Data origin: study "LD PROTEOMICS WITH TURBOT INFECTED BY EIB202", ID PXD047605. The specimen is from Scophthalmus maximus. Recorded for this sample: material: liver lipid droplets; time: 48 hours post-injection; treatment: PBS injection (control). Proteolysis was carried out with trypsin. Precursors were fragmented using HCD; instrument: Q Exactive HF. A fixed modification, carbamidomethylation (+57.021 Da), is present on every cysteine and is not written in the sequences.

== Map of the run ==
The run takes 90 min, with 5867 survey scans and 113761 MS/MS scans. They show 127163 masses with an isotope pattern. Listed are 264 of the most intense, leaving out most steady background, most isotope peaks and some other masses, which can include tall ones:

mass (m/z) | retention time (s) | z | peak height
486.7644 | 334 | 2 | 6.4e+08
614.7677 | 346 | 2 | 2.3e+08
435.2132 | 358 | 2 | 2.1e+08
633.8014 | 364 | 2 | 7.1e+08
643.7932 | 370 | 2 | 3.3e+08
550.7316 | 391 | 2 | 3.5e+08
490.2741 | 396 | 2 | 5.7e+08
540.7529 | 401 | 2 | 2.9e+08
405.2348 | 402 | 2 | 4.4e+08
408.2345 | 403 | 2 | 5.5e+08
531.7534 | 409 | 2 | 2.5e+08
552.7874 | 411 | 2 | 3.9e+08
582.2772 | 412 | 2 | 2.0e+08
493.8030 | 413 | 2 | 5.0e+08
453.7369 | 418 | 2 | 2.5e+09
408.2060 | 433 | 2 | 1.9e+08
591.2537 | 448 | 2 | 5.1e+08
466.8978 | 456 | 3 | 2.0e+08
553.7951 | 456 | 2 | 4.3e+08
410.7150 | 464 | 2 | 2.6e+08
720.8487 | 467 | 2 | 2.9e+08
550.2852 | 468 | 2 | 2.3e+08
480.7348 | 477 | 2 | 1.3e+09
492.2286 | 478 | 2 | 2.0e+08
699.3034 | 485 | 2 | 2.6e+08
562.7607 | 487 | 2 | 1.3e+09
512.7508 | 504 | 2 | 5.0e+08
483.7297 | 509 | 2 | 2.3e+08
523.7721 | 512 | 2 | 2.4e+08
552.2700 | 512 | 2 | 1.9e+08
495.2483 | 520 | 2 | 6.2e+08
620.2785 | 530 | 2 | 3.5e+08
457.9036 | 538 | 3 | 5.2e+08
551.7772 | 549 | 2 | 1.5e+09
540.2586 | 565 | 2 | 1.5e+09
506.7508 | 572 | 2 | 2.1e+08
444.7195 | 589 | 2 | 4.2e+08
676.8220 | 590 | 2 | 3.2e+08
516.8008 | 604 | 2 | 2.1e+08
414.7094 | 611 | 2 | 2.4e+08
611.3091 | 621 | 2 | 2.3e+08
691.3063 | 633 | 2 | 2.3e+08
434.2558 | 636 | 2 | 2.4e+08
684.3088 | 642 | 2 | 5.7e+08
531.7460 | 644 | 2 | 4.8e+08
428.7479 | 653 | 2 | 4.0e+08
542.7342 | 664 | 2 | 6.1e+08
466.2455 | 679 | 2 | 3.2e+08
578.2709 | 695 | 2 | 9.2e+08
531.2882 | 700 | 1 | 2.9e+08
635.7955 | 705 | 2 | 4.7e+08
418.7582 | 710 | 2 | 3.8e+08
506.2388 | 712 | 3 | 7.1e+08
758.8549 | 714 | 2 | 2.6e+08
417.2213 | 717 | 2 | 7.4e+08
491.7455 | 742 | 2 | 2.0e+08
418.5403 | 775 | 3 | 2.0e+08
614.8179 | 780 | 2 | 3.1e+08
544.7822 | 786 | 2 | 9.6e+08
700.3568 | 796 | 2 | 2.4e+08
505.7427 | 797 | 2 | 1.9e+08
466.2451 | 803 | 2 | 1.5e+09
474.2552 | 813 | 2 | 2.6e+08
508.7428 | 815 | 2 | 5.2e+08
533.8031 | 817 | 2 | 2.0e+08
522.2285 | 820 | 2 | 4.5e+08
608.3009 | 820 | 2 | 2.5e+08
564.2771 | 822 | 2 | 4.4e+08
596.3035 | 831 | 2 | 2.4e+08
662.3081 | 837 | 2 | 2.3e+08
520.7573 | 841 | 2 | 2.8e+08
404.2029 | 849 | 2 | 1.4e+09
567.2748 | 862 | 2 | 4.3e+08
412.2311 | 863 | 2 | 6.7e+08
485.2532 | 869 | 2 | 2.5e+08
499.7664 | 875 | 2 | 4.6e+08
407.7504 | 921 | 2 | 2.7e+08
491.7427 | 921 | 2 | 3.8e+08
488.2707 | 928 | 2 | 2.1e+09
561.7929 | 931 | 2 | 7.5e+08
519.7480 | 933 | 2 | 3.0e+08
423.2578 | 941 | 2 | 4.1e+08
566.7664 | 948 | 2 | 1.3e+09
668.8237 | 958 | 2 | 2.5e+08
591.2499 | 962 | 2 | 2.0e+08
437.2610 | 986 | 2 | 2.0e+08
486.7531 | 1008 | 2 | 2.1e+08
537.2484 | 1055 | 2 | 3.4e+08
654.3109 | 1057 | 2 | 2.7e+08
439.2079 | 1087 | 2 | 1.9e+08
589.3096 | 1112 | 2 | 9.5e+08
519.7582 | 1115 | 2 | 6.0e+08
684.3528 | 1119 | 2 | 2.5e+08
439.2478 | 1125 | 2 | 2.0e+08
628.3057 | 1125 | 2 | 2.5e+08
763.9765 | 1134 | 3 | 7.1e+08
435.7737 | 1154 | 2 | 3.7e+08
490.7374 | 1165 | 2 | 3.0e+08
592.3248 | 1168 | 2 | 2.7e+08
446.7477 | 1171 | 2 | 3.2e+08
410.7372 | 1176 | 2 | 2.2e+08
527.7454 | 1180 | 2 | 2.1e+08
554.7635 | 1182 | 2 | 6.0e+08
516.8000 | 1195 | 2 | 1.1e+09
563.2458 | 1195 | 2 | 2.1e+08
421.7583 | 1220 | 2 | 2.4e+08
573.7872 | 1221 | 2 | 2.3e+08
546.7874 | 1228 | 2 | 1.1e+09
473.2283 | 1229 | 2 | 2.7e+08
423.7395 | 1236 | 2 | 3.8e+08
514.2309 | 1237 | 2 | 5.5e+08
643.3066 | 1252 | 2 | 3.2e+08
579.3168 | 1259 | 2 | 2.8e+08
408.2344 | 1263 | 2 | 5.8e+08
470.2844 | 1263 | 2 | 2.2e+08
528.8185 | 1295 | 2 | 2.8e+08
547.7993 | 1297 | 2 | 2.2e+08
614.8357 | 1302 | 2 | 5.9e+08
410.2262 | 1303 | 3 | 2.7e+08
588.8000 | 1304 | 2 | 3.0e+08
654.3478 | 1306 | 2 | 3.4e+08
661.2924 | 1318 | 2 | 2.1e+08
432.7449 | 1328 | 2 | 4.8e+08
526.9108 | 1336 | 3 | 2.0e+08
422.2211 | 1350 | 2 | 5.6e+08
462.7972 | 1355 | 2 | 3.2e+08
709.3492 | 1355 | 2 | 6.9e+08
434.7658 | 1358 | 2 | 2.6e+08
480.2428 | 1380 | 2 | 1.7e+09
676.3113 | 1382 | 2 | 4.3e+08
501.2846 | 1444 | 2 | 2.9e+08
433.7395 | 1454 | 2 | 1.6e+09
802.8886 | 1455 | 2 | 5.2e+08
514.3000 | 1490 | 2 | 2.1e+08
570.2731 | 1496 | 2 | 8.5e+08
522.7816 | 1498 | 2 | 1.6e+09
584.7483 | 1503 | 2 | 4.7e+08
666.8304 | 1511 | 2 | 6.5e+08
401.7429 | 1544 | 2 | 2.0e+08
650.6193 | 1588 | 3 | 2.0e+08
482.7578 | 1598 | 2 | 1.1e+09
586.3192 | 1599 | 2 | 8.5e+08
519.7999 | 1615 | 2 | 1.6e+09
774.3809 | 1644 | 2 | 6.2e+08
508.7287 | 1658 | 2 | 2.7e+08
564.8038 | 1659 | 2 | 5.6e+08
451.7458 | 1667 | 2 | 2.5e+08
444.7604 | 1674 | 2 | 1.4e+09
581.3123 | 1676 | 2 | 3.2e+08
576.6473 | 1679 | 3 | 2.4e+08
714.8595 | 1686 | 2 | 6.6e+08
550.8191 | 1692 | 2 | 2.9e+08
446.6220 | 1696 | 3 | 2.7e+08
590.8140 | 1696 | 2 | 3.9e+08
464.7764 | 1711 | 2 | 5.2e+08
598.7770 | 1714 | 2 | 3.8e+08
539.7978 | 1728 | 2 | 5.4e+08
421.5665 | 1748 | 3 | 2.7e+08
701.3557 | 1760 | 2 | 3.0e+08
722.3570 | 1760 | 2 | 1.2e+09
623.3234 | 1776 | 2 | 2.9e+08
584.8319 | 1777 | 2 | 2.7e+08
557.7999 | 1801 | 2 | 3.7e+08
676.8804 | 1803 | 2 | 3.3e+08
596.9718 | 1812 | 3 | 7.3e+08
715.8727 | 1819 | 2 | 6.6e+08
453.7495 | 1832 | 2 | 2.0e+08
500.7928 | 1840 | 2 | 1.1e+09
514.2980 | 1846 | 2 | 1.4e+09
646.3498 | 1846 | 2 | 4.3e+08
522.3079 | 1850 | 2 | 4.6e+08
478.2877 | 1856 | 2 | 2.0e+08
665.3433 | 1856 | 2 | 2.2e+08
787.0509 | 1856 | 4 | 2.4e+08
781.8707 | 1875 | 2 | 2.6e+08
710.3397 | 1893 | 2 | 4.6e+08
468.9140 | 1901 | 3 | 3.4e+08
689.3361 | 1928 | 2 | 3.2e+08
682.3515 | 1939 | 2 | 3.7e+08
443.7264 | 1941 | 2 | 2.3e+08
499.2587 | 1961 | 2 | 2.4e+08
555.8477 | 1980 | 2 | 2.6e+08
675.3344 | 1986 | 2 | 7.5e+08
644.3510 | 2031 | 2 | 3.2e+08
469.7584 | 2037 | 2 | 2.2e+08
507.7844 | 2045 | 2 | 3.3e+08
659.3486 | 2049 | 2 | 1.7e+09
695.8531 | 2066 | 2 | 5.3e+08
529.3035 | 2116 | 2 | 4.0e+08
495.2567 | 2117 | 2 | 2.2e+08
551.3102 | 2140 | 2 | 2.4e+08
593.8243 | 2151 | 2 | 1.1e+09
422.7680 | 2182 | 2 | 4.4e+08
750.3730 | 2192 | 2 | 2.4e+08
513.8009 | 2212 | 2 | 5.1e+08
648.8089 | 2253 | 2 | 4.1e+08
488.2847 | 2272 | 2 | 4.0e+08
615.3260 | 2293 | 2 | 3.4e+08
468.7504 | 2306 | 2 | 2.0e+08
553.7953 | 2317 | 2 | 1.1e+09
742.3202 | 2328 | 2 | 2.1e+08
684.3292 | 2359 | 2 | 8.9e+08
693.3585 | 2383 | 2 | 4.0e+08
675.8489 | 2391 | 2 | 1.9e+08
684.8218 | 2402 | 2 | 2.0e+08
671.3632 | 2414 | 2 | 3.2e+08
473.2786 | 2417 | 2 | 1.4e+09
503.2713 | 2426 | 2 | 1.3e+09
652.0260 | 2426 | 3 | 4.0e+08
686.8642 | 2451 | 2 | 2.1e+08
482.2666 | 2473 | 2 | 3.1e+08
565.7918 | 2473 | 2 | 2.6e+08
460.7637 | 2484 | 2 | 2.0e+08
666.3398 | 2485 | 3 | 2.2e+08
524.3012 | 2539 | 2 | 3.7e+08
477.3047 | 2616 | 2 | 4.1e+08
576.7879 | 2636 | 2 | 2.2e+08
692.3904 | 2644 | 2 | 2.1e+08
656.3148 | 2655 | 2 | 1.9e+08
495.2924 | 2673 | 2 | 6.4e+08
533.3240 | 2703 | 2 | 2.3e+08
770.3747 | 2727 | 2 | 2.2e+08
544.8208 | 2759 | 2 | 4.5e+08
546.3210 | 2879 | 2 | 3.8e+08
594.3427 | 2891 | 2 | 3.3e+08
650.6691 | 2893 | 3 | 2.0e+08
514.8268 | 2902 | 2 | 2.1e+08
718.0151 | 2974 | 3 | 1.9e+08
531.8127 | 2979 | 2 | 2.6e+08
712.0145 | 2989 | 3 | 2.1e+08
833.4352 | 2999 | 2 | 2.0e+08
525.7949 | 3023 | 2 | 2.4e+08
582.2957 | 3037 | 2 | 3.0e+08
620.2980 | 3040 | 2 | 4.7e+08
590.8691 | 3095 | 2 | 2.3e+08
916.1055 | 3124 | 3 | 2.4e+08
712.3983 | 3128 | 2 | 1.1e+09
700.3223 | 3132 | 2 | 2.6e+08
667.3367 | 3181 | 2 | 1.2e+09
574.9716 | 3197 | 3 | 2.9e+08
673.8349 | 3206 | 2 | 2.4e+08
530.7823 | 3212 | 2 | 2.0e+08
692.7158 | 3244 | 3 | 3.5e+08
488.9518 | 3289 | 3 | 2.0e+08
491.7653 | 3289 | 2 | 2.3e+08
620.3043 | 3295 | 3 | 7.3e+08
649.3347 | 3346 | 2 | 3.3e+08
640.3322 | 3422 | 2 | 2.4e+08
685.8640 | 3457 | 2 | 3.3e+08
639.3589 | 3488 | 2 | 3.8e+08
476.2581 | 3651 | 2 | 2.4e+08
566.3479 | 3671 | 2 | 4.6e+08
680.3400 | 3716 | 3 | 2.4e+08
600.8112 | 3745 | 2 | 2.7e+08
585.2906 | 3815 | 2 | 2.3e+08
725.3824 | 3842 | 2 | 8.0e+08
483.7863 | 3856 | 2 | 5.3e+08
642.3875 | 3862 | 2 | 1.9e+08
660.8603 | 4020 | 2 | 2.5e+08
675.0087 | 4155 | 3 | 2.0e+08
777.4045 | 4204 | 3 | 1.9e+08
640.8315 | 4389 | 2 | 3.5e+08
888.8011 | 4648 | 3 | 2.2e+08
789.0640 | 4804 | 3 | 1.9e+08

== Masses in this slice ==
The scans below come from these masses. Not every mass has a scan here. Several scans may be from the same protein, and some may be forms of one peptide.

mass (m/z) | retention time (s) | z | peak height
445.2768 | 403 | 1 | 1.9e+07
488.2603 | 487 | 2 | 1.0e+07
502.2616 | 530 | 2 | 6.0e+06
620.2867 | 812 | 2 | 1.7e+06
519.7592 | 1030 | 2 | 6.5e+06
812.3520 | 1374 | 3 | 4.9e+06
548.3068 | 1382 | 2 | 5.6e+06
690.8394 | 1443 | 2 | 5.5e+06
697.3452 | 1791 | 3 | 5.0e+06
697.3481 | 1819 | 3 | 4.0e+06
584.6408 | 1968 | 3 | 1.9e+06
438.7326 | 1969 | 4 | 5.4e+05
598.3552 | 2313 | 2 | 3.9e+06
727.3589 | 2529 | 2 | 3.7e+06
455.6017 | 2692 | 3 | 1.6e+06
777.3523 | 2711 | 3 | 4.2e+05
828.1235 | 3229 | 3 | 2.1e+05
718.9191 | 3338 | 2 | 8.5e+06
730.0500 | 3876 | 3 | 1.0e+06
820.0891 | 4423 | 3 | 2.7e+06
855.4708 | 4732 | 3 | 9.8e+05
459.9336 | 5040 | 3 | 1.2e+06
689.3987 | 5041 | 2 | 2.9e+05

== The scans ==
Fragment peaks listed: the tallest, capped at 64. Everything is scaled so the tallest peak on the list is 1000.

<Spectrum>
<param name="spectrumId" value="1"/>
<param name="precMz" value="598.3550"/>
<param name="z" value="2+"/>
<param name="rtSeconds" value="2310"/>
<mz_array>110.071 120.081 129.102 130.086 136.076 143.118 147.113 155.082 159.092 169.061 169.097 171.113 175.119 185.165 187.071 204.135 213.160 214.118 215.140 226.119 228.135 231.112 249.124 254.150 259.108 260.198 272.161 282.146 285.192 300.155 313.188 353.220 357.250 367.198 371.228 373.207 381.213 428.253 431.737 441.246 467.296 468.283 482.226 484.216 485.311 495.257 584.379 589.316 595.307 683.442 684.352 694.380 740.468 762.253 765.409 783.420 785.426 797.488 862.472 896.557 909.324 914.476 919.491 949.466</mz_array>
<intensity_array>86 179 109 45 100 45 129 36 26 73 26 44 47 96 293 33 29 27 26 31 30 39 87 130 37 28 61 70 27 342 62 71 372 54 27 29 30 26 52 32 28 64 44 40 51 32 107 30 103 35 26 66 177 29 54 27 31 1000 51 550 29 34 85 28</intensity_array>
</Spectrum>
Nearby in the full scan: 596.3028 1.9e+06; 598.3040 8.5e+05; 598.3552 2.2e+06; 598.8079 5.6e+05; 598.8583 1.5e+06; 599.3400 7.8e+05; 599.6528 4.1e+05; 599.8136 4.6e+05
Possible peptides:
  EGIVGGVVQPLK 0.99
Annotation: 797.488 y(8), 896.557 y(9), 357.250 y(3), 300.155 b(3), 187.071 b(2), 740.468 y(7), 147.113 y(1), 129.102 y(1)-18, 584.379 y(5), 185.165 internal-IV-28, 919.491 b(10)-17, 169.061 b(2)-18, 282.146 b(3)-18, 468.283 y(4)-17, 313.188 internal-VGGV, 272.161 a(3), 485.311 y(4), 143.118 internal-GI-28, 130.086 y(1)-17, 171.113 internal-GI, 683.442 y(6), 495.257 b(6)-18, 226.119 internal-QP, 381.213 b(4)-18, 228.135 internal-VQ, 213.160 internal-IV, 260.198 y(2), 467.296 y(4)-18, 214.118 internal-VGG
Further peaks fit a co-eluting peptide: EFGPAVIDYGK/2 at m/z 598.30, with 204.135 y(2), 367.198 y(3), 482.226 y(4), 595.307 y(5), 694.380 y(6), 765.409 y(7), 862.472 y(8)

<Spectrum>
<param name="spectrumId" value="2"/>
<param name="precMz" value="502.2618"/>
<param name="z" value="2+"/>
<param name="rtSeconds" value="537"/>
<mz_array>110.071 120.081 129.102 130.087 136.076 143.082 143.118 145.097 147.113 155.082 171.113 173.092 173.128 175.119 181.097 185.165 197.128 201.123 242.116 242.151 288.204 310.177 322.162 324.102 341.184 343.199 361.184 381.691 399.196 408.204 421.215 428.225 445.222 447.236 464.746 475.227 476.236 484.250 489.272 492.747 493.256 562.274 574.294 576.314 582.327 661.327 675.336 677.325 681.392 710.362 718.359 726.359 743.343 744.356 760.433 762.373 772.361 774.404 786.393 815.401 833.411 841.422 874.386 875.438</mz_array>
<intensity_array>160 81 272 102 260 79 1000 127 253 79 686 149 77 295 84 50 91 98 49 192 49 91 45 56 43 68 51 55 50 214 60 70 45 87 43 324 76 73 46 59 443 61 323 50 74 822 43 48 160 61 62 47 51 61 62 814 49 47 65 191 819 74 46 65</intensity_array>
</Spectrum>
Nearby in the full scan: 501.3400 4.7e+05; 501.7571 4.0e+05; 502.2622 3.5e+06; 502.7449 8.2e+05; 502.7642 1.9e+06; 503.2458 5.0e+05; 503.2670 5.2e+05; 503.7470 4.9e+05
Possible peptides:
  GLATSVNADR 0.99
Annotation: 143.118 a(2), 661.327 y(6), 833.411 y(8), 762.373 y(7), 171.113 b(2), 493.256 prec-18^2, 475.227 y(4), 574.294 y(5), 175.119 y(1), 408.204 y(8)-18^2, 242.151 b(3), 815.401 y(8)-18, 173.092 internal-AT, 145.097 internal-AT-28, 155.082 internal-AT-18, 343.199 b(4), 381.691 y(7)^2, 361.184 y(3), 322.162 y(6)-18^2, 464.746 y(9)-18^2

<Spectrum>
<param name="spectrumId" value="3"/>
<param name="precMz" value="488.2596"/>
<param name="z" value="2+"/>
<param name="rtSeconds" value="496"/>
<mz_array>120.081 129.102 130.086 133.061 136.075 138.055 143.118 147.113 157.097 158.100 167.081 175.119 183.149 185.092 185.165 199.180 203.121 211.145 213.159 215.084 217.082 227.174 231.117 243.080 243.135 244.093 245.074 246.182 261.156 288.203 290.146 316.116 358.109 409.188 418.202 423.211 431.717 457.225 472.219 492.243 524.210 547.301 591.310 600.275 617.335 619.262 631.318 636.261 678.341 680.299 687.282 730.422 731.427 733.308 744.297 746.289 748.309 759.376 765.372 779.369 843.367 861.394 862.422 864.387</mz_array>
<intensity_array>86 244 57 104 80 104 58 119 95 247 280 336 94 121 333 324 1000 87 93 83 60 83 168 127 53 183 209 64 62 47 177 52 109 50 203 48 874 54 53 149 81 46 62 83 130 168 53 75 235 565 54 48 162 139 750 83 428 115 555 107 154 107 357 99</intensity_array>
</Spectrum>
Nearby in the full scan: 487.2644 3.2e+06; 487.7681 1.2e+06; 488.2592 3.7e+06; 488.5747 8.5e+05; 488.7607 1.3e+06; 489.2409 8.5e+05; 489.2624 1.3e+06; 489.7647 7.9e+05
Possible peptides:
  IPSSVTTDR 0.99
Annotation: 431.717 y(8)^2, 765.372 y(7), 862.422 y(8), 175.119 y(1), 678.341 y(6), 290.146 y(2), 492.243 y(4), 183.149 a(2), 211.145 b(2), 591.310 y(5)
Further peaks fit a co-eluting peptide: MVGYDM[Oxidation]SR/2 at m/z 487.71, with 231.117 b(2), 409.188 y(3), 524.210 y(4), 744.297 y(6), 843.367 y(7)

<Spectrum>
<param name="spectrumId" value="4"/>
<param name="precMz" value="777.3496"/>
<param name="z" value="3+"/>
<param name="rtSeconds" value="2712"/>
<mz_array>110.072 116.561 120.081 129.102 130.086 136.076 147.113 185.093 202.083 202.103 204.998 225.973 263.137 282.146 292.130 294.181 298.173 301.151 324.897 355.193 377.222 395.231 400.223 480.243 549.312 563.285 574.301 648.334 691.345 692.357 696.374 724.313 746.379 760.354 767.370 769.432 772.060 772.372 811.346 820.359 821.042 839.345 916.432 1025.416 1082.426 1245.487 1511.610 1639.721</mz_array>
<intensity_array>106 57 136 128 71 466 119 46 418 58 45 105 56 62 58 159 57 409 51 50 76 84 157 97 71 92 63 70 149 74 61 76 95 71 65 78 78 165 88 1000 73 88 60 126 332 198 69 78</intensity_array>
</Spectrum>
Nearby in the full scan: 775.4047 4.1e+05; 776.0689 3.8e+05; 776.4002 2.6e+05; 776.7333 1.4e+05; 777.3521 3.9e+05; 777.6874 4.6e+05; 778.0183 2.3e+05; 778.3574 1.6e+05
Possible peptides:
  SNVVYQPPSLYGGEDEDGEFK 0.90
Annotation: 820.359 y(15)^2, 136.076 imm Y, 202.083 b(2), 301.151 b(3), 1082.426 y(10), 1245.487 y(11), 294.181 y(2), 400.223 b(4), 691.345 b(6), 120.081 imm F, 129.102 y(1)-18, 1025.416 y(9), 147.113 y(1), 480.243 y(4), 563.285 b(5), 839.345 y(7), 811.346 y(15)-18^2, 395.231 internal-PPSL, 1639.721 y(15), 724.313 y(6), 130.086 y(1)-17, 282.146 internal-PPS, 292.130 internal-YQ, 263.137 internal-VY, 185.093 internal-PS

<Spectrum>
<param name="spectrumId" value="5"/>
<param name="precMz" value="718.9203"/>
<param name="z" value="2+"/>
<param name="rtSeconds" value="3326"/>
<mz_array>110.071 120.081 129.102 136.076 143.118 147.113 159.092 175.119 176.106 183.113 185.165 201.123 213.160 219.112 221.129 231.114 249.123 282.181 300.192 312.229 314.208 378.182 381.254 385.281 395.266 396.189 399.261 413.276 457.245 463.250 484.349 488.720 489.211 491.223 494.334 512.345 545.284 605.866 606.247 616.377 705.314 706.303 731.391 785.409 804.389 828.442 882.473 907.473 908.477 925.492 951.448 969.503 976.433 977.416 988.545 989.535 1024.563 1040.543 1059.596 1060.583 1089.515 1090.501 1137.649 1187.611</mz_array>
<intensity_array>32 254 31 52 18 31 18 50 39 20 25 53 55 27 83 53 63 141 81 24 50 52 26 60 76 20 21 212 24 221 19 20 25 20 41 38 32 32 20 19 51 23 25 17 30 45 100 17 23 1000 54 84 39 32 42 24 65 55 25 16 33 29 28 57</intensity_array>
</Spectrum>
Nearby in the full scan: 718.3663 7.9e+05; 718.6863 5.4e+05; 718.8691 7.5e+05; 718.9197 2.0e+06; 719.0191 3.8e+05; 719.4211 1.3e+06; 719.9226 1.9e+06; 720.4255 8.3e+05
Possible peptides:
  VTVLVPPSVPLCR 0.99
Annotation: 925.492 y(8), 463.250 y(8)^2, 413.276 b(4), 282.181 b(3)-18, 300.192 b(3), 395.266 b(4)-18, 1024.563 y(9), 385.281 a(4), 213.160 internal-VL, 201.123 b(2), 314.208 internal-TVL, 175.119 y(1), 828.442 y(7), 494.334 b(5)-18, 512.345 b(5), 545.284 y(4), 1137.649 y(10), 185.165 internal-VL-28, 731.391 y(6), 312.229 internal-VLV, 183.113 b(2)-18, 484.349 a(5)

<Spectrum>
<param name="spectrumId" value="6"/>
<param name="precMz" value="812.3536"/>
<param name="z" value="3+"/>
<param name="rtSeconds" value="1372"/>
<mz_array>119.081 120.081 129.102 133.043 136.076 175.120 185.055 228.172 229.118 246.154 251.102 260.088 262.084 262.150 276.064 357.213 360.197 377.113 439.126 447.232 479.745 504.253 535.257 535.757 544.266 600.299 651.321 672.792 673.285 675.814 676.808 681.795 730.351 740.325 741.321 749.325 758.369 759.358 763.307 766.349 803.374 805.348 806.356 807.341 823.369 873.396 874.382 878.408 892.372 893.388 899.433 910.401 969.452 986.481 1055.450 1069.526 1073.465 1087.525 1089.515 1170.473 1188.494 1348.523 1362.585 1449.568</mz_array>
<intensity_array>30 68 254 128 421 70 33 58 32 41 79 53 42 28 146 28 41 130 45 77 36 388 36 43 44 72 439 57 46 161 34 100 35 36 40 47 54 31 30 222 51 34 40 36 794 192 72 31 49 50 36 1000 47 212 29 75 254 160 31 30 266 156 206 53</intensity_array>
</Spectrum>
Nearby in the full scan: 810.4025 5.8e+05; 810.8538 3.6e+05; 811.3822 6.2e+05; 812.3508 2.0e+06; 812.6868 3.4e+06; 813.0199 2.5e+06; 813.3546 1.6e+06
Possible peptides:
  VKENEGTDLTCDYSGDFGSNAR 0.98
Annotation: 910.401 y(9), 823.369 y(8), 651.321 y(6), 136.076 imm Y, 504.253 y(5), 1188.494 y(11), 1073.465 y(10), 766.349 y(7), 986.481 b(9), 1362.585 b(12), 873.396 b(8), 1087.525 b(10), 1348.523 y(12), 276.064 internal-CD, 377.113 internal-TCD, 133.043 imm C(cam), 681.795 b(12)^2, 251.102 internal-YS, 447.232 y(4), 1069.526 b(10)-18, 600.299 b(5), 175.120 y(1), 120.081 imm F, 228.172 b(2), 672.792 b(12)-18^2, 758.369 b(7), 1449.568 y(13), 260.088 internal-SGD, 749.325 y(7)-17, 969.452 b(9)-17, 673.285 b(12)-17^2, 439.126 internal-CDY, 544.266 b(10)^2, 535.757 b(10)-17^2, 262.084 internal-TC, 360.197 y(3), 246.154 y(2), 806.356 prec-18^3, 535.257 b(10)-18^2, 229.118 internal-DL, 1170.473 y(11)-18, 1055.450 y(10)-18, 357.213 b(3)

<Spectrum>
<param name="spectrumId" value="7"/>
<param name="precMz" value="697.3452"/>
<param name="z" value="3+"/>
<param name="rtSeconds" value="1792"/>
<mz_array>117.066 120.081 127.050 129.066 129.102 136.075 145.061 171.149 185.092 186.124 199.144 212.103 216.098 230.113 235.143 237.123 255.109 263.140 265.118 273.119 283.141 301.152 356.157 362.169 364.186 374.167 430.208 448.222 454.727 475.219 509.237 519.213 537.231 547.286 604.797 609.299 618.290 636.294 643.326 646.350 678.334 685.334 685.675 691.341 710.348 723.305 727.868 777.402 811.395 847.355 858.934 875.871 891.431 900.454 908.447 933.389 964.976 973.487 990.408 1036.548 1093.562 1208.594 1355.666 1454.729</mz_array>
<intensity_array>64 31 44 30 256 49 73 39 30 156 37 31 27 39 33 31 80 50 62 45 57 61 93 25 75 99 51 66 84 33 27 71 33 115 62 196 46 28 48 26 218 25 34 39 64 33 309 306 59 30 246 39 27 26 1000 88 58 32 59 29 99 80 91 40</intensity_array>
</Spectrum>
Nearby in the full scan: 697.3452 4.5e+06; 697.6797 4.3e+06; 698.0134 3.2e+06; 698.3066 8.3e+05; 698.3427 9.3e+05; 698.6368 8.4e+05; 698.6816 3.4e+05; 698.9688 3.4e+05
Possible peptides:
  GSQTYVVFDGKPTTPYSSR 0.99
Annotation: 908.447 y(8), 727.868 y(13)^2, 777.402 y(14)^2, 858.934 y(15)^2, 678.334 y(12)^2, 609.299 y(5), 186.124 internal-GK, 547.286 y(10)^2, 1093.562 y(10), 374.167 b(4), 356.157 b(4)-18, 1355.666 y(12), 454.727 y(8)^2, 1208.594 y(11), 255.109 b(3)-18, 364.186 internal-TYV, 145.061 b(2), 448.222 internal-FDGK, 710.348 y(6), 117.066 a(2), 265.118 internal-TY, 604.797 y(11)^2, 301.152 internal-DGK, 811.395 y(7), 964.976 y(17)-17^2, 263.140 internal-YV, 136.075 imm Y, 618.290 b(6)-18, 273.119 b(3), 127.050 b(2)-18, 1454.729 y(13), 691.341 prec-18^3, 230.113 internal-QT, 171.149 internal-VV-28, 199.144 internal-VV, 537.231 b(5), 235.143 internal-YV-28, 973.487 y(17)^2, 212.103 internal-QT-18, 120.081 imm F, 237.123 internal-TY-28, 1036.548 y(9), 636.294 b(6), 216.098 internal-SQ, 509.237 a(5), 900.454 y(16)-18^2, 362.169 internal-VFD

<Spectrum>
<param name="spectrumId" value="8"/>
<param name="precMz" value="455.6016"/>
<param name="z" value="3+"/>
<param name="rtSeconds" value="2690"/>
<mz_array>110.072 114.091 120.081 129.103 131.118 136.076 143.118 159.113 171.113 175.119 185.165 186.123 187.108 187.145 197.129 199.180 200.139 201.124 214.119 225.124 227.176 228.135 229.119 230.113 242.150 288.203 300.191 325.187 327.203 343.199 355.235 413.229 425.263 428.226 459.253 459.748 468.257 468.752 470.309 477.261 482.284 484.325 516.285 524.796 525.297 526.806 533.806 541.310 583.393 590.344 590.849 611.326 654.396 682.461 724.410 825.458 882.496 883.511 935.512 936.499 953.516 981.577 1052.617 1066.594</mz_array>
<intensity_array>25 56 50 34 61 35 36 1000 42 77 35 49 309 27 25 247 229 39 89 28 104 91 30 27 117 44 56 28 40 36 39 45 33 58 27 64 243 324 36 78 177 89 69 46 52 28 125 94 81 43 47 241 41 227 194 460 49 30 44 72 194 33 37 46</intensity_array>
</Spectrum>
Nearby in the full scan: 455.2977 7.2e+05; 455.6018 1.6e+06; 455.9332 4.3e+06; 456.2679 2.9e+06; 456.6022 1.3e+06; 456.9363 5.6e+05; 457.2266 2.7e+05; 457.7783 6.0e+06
Possible peptides:
  VNVAVDLIISGHK 0.90
Annotation: 482.284 y(9)-18^2, 541.310 y(5), 214.119 b(2), 428.226 y(4), 186.123 a(2), 882.496 y(8), 654.396 y(6), 1052.617 y(10), 129.103 y(1)-18, 981.577 y(9), 526.806 y(10)^2, 110.072 imm H
Further peaks fit a co-eluting peptide: SVILQTLEGHLR/3 at m/z 455.93, with 175.119 y(1), 187.108 b(2), 288.203 y(2), 300.191 b(3), 425.263 y(3), 611.326 y(5), 724.410 y(6), 825.458 y(7), 953.516 y(8)

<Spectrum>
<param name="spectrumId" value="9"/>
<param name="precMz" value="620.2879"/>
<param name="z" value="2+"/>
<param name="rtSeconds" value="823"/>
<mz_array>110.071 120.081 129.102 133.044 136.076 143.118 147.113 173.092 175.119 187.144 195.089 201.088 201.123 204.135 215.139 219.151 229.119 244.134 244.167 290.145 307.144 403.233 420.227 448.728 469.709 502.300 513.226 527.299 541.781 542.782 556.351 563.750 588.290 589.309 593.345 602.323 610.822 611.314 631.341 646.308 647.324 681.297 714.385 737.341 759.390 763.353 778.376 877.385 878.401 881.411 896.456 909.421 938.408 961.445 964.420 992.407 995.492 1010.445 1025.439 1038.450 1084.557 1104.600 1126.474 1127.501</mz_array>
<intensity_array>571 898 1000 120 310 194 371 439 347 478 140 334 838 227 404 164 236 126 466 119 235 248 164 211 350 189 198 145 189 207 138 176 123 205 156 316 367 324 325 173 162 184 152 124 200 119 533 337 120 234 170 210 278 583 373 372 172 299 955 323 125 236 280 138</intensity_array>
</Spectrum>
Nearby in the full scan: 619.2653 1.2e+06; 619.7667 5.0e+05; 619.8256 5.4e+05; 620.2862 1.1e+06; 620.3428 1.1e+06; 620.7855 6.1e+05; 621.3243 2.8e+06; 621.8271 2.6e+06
Possible peptides:
  ITSCM[Oxidation]EVLDR 0.99
Annotation: 1025.439 y(8), 961.445 y(8)-64, 778.376 y(6), 187.144 a(2), 215.139 b(2), 469.709 y(7)^2, 175.119 y(1), 631.341 y(5), 1126.474 y(9), 938.408 y(7), 403.233 y(3), 513.226 y(8)^2, 502.300 y(4), 563.750 y(9)^2, 588.290 prec-64^2, 133.044 imm C(cam), 290.145 y(2)

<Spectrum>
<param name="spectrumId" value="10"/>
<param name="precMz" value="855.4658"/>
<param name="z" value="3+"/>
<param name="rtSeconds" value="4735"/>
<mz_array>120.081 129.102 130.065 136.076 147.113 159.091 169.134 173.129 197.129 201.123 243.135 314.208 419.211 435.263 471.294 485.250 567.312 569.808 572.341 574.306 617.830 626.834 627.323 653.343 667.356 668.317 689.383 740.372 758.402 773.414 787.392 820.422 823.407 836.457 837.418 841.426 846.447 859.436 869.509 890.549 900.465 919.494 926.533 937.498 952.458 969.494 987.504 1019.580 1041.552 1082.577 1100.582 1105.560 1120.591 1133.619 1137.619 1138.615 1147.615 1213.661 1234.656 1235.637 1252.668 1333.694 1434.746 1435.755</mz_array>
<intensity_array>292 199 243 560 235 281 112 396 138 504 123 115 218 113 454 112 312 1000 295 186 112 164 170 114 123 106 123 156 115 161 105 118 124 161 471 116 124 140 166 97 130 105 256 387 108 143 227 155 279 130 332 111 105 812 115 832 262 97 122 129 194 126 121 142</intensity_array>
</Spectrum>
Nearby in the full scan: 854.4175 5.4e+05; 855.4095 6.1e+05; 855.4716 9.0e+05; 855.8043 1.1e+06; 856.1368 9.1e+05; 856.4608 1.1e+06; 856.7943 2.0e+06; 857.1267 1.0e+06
Possible peptides:
  SLLESDLTQLLVNPN[Deamidated]GPTVTPLNK 0.99
Annotation: 569.808 y(11)^2, 1138.615 y(11), 201.123 b(2), 471.294 y(4), 173.129 a(2), 1100.582 b(10), 572.341 y(5), 1041.552 y(10), 926.533 y(9), 147.113 y(1), 987.504 b(9), 129.102 y(1)-18, 1252.668 y(12), 869.509 y(8), 626.834 y(12)^2, 740.372 b(7)-18, 969.494 b(9)-18, 859.436 b(8), 1082.577 b(10)-18, 1235.637 y(12)-17, 1333.694 y(13)-18, 667.356 y(13)-18^2, 243.135 internal-LE, 1234.656 y(12)-18, 841.426 b(8)-18, 758.402 b(7), 314.208 b(3), 435.263 y(8)^2, 617.830 y(12)-18^2, 1120.591 y(11)-18, 1213.661 b(11)

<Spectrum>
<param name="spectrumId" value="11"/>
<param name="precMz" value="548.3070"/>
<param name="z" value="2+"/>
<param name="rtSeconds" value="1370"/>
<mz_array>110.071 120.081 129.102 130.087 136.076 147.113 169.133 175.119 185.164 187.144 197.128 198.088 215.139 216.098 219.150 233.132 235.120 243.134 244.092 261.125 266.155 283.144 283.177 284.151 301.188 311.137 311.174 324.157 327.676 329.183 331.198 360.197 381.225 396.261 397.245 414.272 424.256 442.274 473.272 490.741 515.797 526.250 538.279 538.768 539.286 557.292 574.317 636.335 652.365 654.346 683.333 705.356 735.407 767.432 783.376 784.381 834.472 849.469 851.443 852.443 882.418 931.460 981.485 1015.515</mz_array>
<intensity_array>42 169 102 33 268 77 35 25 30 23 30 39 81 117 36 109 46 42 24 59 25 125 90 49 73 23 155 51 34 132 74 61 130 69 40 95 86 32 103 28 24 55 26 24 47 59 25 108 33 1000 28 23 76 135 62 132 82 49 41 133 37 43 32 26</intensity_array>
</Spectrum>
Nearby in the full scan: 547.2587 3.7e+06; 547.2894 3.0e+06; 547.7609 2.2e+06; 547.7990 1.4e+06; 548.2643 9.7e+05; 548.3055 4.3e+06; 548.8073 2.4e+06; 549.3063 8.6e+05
Possible peptides:
  GGTLLPPEPSK 0.99
Annotation: 654.346 y(6), 311.174 b(4)-18, 767.432 y(7), 329.183 b(4), 216.098 b(3), 636.335 y(6)-18, 129.102 y(1)-18, 424.256 b(5)-18, 215.139 internal-TL, 147.113 y(1), 331.198 y(3), 301.188 a(4), 557.292 y(5), 324.157 internal-PPE, 539.286 y(5)-18, 198.088 b(3)-18, 327.676 y(6)^2, 130.087 y(1)-17, 197.128 internal-TL-18, 187.144 internal-TL-28

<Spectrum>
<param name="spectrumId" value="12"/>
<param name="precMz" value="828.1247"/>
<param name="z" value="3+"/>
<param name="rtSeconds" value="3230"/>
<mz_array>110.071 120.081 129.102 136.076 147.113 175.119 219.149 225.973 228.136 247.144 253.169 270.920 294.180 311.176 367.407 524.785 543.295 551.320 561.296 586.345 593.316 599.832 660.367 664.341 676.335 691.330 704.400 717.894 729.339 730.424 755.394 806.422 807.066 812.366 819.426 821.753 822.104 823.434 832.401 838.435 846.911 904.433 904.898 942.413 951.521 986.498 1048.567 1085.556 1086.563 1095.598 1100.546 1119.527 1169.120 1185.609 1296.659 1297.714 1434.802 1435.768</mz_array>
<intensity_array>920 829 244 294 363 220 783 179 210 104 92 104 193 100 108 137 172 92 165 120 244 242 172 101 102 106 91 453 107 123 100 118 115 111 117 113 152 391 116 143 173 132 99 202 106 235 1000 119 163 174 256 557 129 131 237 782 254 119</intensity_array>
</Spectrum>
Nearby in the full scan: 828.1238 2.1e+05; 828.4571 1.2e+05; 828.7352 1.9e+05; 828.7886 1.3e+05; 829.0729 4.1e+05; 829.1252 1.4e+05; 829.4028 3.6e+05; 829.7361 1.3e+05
Possible peptides:
  VQSQERPLFLVHPIEGSISAFK 0.90
Annotation: 1048.567 y(10), 110.071 imm H, 120.081 imm F, 1297.714 b(11), 717.894 b(12)^2, 147.113 y(1), 1434.802 b(12), 129.102 y(1)-18, 593.316 y(11)^2, 599.832 b(10)^2, 228.136 b(2), 294.180 y(2), 543.295 b(9)^2, 1086.563 b(20)-17^2, 822.104 prec-18^3, 838.435 y(8), 524.785 y(10)^2, 1185.609 y(11), 1085.556 b(9), 951.521 y(9)
Further peaks fit a co-eluting peptide: FVDGLM[Oxidation]IHSGDPVNYYVDTAVR/3 at m/z 828.73, with 175.119 y(1), 247.144 b(2), 561.296 y(5), 660.367 y(6), 823.434 y(7), 986.498 y(8), 1296.659 y(11)

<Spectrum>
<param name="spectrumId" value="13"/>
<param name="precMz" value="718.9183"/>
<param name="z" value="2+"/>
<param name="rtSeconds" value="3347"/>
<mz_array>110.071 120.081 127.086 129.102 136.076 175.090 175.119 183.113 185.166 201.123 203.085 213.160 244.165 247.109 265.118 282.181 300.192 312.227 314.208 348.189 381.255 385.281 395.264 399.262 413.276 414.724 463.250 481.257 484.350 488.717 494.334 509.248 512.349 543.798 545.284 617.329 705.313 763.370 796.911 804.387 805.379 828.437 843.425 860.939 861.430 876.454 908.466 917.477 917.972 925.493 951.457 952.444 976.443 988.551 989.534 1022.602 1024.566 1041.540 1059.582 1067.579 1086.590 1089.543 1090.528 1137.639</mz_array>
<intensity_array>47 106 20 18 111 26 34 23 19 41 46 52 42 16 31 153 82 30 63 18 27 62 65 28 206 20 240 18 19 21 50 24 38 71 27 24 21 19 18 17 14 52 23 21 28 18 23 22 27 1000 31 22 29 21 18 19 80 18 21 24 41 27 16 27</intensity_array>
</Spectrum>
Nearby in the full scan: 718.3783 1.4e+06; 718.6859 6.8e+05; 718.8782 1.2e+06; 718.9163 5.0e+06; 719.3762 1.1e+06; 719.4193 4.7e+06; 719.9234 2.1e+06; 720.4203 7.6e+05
The same precursor as scan 5 and at about the same time. Recurring here: scan 5's b(5), y(1), y(4), y(7), y(8), y(8)^2, y(9) and y(10).
Possible peptides:
  VTVLVPPSVPLCR 0.99
Annotation: 925.493 y(8), 463.250 y(8)^2, 413.276 b(4), 282.181 b(3)-18, 300.192 b(3), 1024.566 y(9), 395.264 b(4)-18, 314.208 internal-TVL, 385.281 a(4), 828.437 y(7), 213.160 internal-VL, 494.334 b(5)-18, 201.123 b(2), 512.349 b(5), 175.119 y(1), 312.227 internal-VLV, 1137.639 y(10), 545.284 y(4), 183.113 b(2)-18, 908.466 y(8)-17, 414.724 y(7)^2, 185.166 internal-VL-28, 484.350 a(5)

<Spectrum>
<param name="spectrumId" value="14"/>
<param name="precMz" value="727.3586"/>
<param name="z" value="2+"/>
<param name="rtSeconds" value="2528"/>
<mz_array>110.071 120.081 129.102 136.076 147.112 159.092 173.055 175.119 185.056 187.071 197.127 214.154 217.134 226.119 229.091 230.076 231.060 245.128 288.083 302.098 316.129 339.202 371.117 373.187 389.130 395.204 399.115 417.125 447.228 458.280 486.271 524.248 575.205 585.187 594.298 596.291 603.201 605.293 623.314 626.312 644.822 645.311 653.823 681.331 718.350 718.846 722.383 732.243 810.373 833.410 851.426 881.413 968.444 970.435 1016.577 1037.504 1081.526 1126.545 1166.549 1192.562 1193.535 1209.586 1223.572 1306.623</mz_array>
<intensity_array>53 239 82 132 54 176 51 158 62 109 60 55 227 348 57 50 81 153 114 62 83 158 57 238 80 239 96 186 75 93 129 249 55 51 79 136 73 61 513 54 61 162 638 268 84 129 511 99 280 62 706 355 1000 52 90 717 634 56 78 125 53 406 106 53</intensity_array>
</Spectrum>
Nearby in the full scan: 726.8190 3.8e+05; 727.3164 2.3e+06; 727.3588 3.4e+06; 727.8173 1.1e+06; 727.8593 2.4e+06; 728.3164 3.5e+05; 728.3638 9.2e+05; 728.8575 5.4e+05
Possible peptides:
  FPQLSAESFANSR 0.99
Annotation: 968.444 y(9), 653.823 y(12)^2, 1081.526 y(10), 1209.586 y(11), 881.413 y(8), 226.119 internal-PQ, 810.373 y(7), 681.331 y(6), 120.081 imm F, 373.187 b(3), 217.134 a(2), 645.311 y(12)-17^2, 339.202 internal-PQL, 175.119 y(1), 245.128 b(2), 596.291 y(11)-18^2, 718.846 prec-17^2, 486.271 b(4), 1192.562 b(11), 718.350 prec-18^2, 594.298 y(5), 447.228 y(4), 605.293 y(11)^2, 644.822 y(12)-18^2, 626.312 internal-PQLSAE

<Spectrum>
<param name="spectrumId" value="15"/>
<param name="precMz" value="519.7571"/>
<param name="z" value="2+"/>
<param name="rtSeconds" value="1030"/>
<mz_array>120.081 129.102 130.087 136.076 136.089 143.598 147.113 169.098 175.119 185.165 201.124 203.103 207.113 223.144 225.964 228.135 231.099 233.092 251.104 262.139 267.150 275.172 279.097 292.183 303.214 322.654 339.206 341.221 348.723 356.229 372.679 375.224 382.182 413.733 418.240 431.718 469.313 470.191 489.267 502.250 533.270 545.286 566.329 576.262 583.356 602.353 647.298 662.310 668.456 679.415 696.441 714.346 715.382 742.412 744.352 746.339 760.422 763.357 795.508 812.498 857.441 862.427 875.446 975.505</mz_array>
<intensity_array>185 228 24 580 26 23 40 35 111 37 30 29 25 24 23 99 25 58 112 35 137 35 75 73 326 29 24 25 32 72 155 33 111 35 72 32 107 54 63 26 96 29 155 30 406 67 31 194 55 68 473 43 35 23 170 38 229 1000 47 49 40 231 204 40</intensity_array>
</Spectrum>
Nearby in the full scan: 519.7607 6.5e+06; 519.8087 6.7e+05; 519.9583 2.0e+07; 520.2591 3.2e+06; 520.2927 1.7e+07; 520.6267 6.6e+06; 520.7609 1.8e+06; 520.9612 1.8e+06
Possible peptides:
  YDGTINLDK 0.99
Annotation: 136.076 imm Y, 760.422 y(7), 129.102 y(1)-18, 875.446 y(8), 251.104 a(2), 279.097 b(2), 602.353 y(5), 489.267 y(4), 147.113 y(1), 857.441 y(8)-18, 262.139 y(2), 375.224 y(3), 341.221 internal-INL, 130.087 y(1)-17, 742.412 y(7)-18
Further peaks fit a co-eluting peptide: KGVAINLVTEDDKR/3 at m/z 519.96, with 175.119 y(1), 303.214 y(2), 356.229 b(4), 418.240 y(3), 469.313 b(5), 533.270 y(4), 583.356 b(6), 662.310 y(5), 696.441 b(7), 763.357 y(6), 795.508 b(8), 862.427 y(7), 975.505 y(8)

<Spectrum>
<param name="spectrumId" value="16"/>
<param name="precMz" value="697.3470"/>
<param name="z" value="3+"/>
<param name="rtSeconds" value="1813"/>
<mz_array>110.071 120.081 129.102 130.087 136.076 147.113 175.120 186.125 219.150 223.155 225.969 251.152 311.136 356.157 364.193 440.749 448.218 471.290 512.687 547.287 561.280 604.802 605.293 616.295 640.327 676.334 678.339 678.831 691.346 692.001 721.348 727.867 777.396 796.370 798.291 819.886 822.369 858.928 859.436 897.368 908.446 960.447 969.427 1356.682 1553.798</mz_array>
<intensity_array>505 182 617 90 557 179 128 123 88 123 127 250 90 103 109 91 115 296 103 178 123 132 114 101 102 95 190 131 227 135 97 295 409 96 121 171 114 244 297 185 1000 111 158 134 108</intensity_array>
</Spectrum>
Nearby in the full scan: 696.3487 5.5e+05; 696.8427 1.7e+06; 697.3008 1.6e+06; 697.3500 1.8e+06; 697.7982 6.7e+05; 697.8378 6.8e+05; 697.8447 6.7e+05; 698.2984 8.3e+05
Same precursor as scan 7 and at about the same time. Shared peaks include scan 7's y(8), y(10)^2, y(11)^2, y(12)^2, y(13)^2, y(14)^2 and y(15)^2.
Possible peptides:
  GSQTYVVFDGKPTTPYSSR 0.99
Annotation: 908.446 y(8), 136.076 imm Y, 777.396 y(14)^2, 859.436 y(15)^2+i, 727.867 y(13)^2, 858.928 y(15)^2, 691.346 prec-18^3, 678.339 y(12)^2, 120.081 imm F, 547.287 y(10)^2, 604.802 y(11)^2, 175.120 y(1), 186.125 internal-GK, 448.218 internal-FDGK, 1553.798 y(14), 356.157 b(4)-18, 640.327 b(12)^2

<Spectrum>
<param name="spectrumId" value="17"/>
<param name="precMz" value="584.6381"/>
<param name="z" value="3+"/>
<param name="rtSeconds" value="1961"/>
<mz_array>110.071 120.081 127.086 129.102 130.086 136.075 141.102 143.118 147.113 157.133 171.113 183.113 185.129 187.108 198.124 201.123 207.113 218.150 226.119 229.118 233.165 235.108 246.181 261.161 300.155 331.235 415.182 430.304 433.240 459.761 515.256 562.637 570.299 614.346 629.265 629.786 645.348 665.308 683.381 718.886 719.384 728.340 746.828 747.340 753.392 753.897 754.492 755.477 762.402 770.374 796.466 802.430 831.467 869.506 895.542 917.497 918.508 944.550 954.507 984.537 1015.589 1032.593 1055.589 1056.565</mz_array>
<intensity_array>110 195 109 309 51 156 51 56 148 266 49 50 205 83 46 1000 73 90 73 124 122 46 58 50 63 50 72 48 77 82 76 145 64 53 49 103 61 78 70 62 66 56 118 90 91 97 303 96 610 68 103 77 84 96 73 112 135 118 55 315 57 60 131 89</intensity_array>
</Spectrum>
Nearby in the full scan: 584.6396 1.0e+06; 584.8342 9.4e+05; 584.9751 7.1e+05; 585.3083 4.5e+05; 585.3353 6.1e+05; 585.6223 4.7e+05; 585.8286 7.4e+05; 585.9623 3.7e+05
Possible peptides:
  DISFEQHVLLHTQGK 0.99
Annotation: 201.123 a(2), 762.402 y(13)^2, 129.102 y(1)-18, 120.081 imm F, 147.113 y(1), 229.118 b(2), 110.071 imm H, 796.466 y(7), 753.897 y(13)-18^2+i, 753.392 y(13)-18^2, 187.108 y(2)-17, 433.240 y(4), 895.542 y(8), 683.381 y(6), 719.384 y(12)^2+i, 570.299 y(5), 718.886 y(12)^2, 645.348 y(11)^2, 1032.593 y(9), 130.086 y(1)-17
Further peaks fit a co-eluting peptide: LADDPNIVIAK/2 at m/z 584.83, with 185.129 b(2), 218.150 y(2), 300.155 b(3), 331.235 y(3), 415.182 b(4), 430.304 y(4), 869.506 y(8), 984.537 y(9)

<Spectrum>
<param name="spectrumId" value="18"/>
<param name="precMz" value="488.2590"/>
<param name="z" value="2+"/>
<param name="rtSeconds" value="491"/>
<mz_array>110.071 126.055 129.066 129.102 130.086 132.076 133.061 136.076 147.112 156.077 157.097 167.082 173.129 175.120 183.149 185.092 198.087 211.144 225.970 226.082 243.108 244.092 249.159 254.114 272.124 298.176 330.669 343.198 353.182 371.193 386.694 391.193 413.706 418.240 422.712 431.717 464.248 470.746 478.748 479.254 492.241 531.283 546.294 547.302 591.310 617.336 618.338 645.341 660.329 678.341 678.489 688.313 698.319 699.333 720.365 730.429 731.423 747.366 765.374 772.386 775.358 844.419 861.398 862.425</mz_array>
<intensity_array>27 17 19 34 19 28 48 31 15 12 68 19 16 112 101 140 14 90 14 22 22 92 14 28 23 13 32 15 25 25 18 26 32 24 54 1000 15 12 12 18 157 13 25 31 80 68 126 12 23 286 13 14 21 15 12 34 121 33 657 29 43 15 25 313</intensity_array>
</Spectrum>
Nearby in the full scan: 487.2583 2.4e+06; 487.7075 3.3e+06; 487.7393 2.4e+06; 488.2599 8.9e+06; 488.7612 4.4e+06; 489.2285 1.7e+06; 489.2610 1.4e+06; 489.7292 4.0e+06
Same precursor as scan 3 and at about the same time. The peaks in common include scan 3's b(2), y(1), y(4), y(5), y(6), y(7), y(8) and y(8)^2.
Possible peptides:
  IPSSVTTDR 0.99
Annotation: 431.717 y(8)^2, 765.374 y(7), 862.425 y(8), 678.341 y(6), 492.241 y(4), 185.092 internal-PS, 175.120 y(1), 183.149 a(2), 211.144 b(2), 591.310 y(5), 157.097 internal-PS-28, 422.712 y(8)-18^2, 747.366 y(7)-18, 330.669 y(6)-18^2, 254.114 internal-PSS-18, 391.193 y(3), 371.193 internal-PSSV, 272.124 internal-PSS, 660.329 y(6)-18, 167.082 internal-PS-18, 479.254 prec-18^2, 844.419 y(8)-18, 298.176 b(3)

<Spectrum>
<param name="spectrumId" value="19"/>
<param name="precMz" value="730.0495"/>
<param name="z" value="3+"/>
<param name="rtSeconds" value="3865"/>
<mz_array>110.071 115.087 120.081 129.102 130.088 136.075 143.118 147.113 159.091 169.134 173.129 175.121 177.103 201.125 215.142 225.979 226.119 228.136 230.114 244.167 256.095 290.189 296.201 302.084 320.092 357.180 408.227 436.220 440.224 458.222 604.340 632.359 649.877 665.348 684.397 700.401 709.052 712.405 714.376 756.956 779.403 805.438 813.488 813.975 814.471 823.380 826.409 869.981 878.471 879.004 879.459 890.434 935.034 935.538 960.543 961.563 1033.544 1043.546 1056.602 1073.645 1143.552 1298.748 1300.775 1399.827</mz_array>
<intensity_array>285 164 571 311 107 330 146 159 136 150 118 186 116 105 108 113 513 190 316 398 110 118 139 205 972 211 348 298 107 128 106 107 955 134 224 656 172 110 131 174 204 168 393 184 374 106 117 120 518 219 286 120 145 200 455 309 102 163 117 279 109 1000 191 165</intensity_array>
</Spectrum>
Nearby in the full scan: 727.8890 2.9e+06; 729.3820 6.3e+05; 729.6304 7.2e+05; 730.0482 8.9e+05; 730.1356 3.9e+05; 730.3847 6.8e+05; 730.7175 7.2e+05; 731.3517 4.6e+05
Possible peptides:
  DGM[Oxidation]LENLTPQLFLDVNKPK 0.99
Annotation: 1298.748 y(11), 320.092 b(3), 649.877 y(11)^2, 700.401 y(6), 120.081 imm F, 226.119 internal-PQ, 960.543 y(8), 244.167 y(2), 813.488 y(7), 129.102 y(1)-18, 1073.645 y(9), 357.180 internal-LEN, 302.084 b(3)-18, 935.538 y(16)^2+i, 228.136 internal-NL, 813.975 y(14)^2, 756.956 y(13)^2, 147.113 y(1), 935.034 y(16)^2, 869.981 y(15)-17^2, 1056.602 y(9)-17, 256.095 b(3)-64, 130.088 y(1)-17

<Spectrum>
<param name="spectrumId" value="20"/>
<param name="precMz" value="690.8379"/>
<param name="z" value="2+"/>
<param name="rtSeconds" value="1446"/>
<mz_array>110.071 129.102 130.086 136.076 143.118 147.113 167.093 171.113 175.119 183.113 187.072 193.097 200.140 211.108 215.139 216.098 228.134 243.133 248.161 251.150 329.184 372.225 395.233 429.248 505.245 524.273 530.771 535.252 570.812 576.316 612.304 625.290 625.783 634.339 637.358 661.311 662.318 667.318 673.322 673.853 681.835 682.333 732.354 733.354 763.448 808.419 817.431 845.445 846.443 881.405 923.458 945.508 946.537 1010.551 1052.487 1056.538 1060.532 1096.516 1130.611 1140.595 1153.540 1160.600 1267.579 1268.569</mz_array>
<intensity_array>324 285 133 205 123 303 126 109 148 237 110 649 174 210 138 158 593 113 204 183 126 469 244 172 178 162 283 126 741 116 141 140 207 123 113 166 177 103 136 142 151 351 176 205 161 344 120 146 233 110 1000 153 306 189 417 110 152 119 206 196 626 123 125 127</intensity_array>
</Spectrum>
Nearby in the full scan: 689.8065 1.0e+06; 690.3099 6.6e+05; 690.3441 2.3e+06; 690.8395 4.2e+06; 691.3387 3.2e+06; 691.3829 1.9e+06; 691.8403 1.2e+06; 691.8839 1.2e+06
Possible peptides:
  LNTEN[Deamidated]GNLEFTK 0.99
Annotation: 923.458 y(8), 1153.540 y(10), 228.134 b(2), 1052.487 y(9), 682.333 prec-17^2, 808.419 y(7), 147.113 y(1), 129.102 y(1)-18, 395.233 y(3), 211.108 b(2)-17, 625.783 y(11)-17^2, 248.161 y(2), 200.140 a(2), 524.273 y(4), 681.835 prec-18^2, 625.290 y(11)-18^2, 130.086 y(1)-17, 329.184 b(3), 1267.579 y(11), 637.358 y(5)

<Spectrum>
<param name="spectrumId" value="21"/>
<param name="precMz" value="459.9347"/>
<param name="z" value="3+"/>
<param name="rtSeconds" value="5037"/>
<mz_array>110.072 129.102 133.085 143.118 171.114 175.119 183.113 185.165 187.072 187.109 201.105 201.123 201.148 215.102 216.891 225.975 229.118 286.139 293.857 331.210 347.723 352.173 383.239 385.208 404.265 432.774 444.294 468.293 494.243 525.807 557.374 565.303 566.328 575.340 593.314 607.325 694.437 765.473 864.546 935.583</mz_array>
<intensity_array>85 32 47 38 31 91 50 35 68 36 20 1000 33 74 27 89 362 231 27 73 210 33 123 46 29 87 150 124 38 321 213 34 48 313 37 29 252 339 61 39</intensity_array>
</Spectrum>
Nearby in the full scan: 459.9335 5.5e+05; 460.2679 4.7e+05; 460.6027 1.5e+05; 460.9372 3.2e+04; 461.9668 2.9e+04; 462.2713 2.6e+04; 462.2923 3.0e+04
Possible peptides:
  DLVDAVAHILGVR 0.99
Annotation: 201.123 a(2), 229.118 b(2), 765.473 y(7), 525.807 y(10)^2, 575.340 y(11)^2, 694.437 y(6), 286.139 internal-VDA, 557.374 y(5), 347.723 y(6)^2, 444.294 y(4), 468.293 y(9)^2, 383.239 y(7)^2, 175.119 y(1), 432.774 y(8)^2, 110.072 imm H, 215.102 internal-VD, 331.210 y(3), 187.072 internal-DA, 864.546 y(8), 385.208 internal-VDAV, 935.583 y(9), 143.118 internal-AV-28, 187.109 internal-VD-28, 171.114 internal-AV

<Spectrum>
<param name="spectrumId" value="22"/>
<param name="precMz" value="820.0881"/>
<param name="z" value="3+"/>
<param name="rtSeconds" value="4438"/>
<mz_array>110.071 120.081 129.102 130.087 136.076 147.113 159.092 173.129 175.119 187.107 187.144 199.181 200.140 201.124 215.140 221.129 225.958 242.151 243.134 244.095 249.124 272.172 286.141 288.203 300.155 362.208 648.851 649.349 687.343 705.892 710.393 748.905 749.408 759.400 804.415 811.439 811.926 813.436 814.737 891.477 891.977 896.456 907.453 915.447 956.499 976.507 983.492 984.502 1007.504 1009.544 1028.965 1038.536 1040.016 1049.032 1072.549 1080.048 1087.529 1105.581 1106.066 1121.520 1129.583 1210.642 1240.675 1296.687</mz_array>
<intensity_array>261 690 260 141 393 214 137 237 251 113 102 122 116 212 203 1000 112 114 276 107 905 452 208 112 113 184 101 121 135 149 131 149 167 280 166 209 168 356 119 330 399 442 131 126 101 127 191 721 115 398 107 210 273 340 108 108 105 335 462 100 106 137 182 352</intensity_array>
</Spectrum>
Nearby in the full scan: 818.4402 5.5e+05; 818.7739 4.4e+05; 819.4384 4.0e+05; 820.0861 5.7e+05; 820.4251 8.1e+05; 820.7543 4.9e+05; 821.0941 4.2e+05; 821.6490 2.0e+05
Possible peptides:
  TFLEGEGVESISSIIHSSLAEPR 0.99
Annotation: 221.129 a(2), 249.124 b(2), 984.502 y(19)^2, 120.081 imm F, 272.172 y(2), 896.456 y(8), 891.977 y(17)^2+i, 1009.544 y(9), 813.436 y(15)^2, 1296.687 y(12), 1049.032 y(20)^2, 1105.581 y(21)^2, 891.477 y(17)^2, 759.400 y(7), 243.134 internal-LE, 1040.016 y(20)-18^2, 110.071 imm H, 175.119 y(1), 173.129 internal-SI-28, 201.124 internal-SI, 286.141 internal-EGV, 215.140 internal-LE-28, 362.208 b(3), 749.408 y(14)^2+i, 804.415 y(15)-18^2, 748.905 y(14)^2, 649.349 y(12)^2+i, 300.155 internal-LEG, 244.095 internal-GEG, 648.851 y(12)^2

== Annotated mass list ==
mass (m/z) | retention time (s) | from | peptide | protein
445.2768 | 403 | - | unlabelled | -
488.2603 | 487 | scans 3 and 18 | IPSSVTTDR | JAM-1
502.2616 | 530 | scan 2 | GLATSVNADR | FASN
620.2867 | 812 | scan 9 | ITSCM[Oxidation]EVLDR | FASN
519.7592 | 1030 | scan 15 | YDGTINLDK | FASN
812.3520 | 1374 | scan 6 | VKENEGTDLTCDYSGDFGSNAR | JAM-1
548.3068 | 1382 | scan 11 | GGTLLPPEPSK | JAM-1
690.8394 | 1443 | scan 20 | LNTEN[Deamidated]GNLEFTK | JAM-1
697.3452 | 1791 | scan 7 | GSQTYVVFDGKPTTPYSSR | JAM-1
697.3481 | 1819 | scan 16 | GSQTYVVFDGKPTTPYSSR | JAM-1
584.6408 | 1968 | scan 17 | DISFEQHVLLHTQGK | FASN
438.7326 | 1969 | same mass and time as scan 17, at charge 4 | DISFEQHVLLHTQGK | FASN
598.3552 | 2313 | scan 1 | EGIVGGVVQPLK | FASN
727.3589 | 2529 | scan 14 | FPQLSAESFANSR | FASN
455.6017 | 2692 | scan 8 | VNVAVDLIISGHK | FASN
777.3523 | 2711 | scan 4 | SNVVYQPPSLYGGEDEDGEFK | JAM-1
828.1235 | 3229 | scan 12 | VQSQERPLFLVHPIEGSISAFK | FASN
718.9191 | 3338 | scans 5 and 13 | VTVLVPPSVPLCR | JAM-1
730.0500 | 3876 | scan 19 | DGM[Oxidation]LENLTPQLFLDVNKPK | FASN
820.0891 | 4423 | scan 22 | TFLEGEGVESISSIIHSSLAEPR | FASN
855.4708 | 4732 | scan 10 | SLLESDLTQLLVNPN[Deamidated]GPTVTPLNK | FASN
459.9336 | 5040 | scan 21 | DLVDAVAHILGVR | FASN
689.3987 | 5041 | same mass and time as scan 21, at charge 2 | DLVDAVAHILGVR | FASN

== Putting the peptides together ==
- Scans 1, 2, 8, 9, 10, 12, 14, 15, 17, 19, 21 and 22: 12 peptides of Fatty acid synthase (FASN, A0A8D3B9P6). These scans cover residues 1655-1664, 1746-1773, 1850-1861, 2011-2038, 2122-2131, 2160-2172, 2247-2292, 2428-2440 and 2514-2536 of its 2542 residues.
- Scans 3, 4, 5, 6, 7, 11, 13, 16, 18 and 20: 7 peptides of Junctional adhesion molecule A (JAM-1, A0A2U9B8A6). These scans cover residues 34-55, 65-83, 121-142, 164-174, 185-196 and 271-291 of its 298 residues.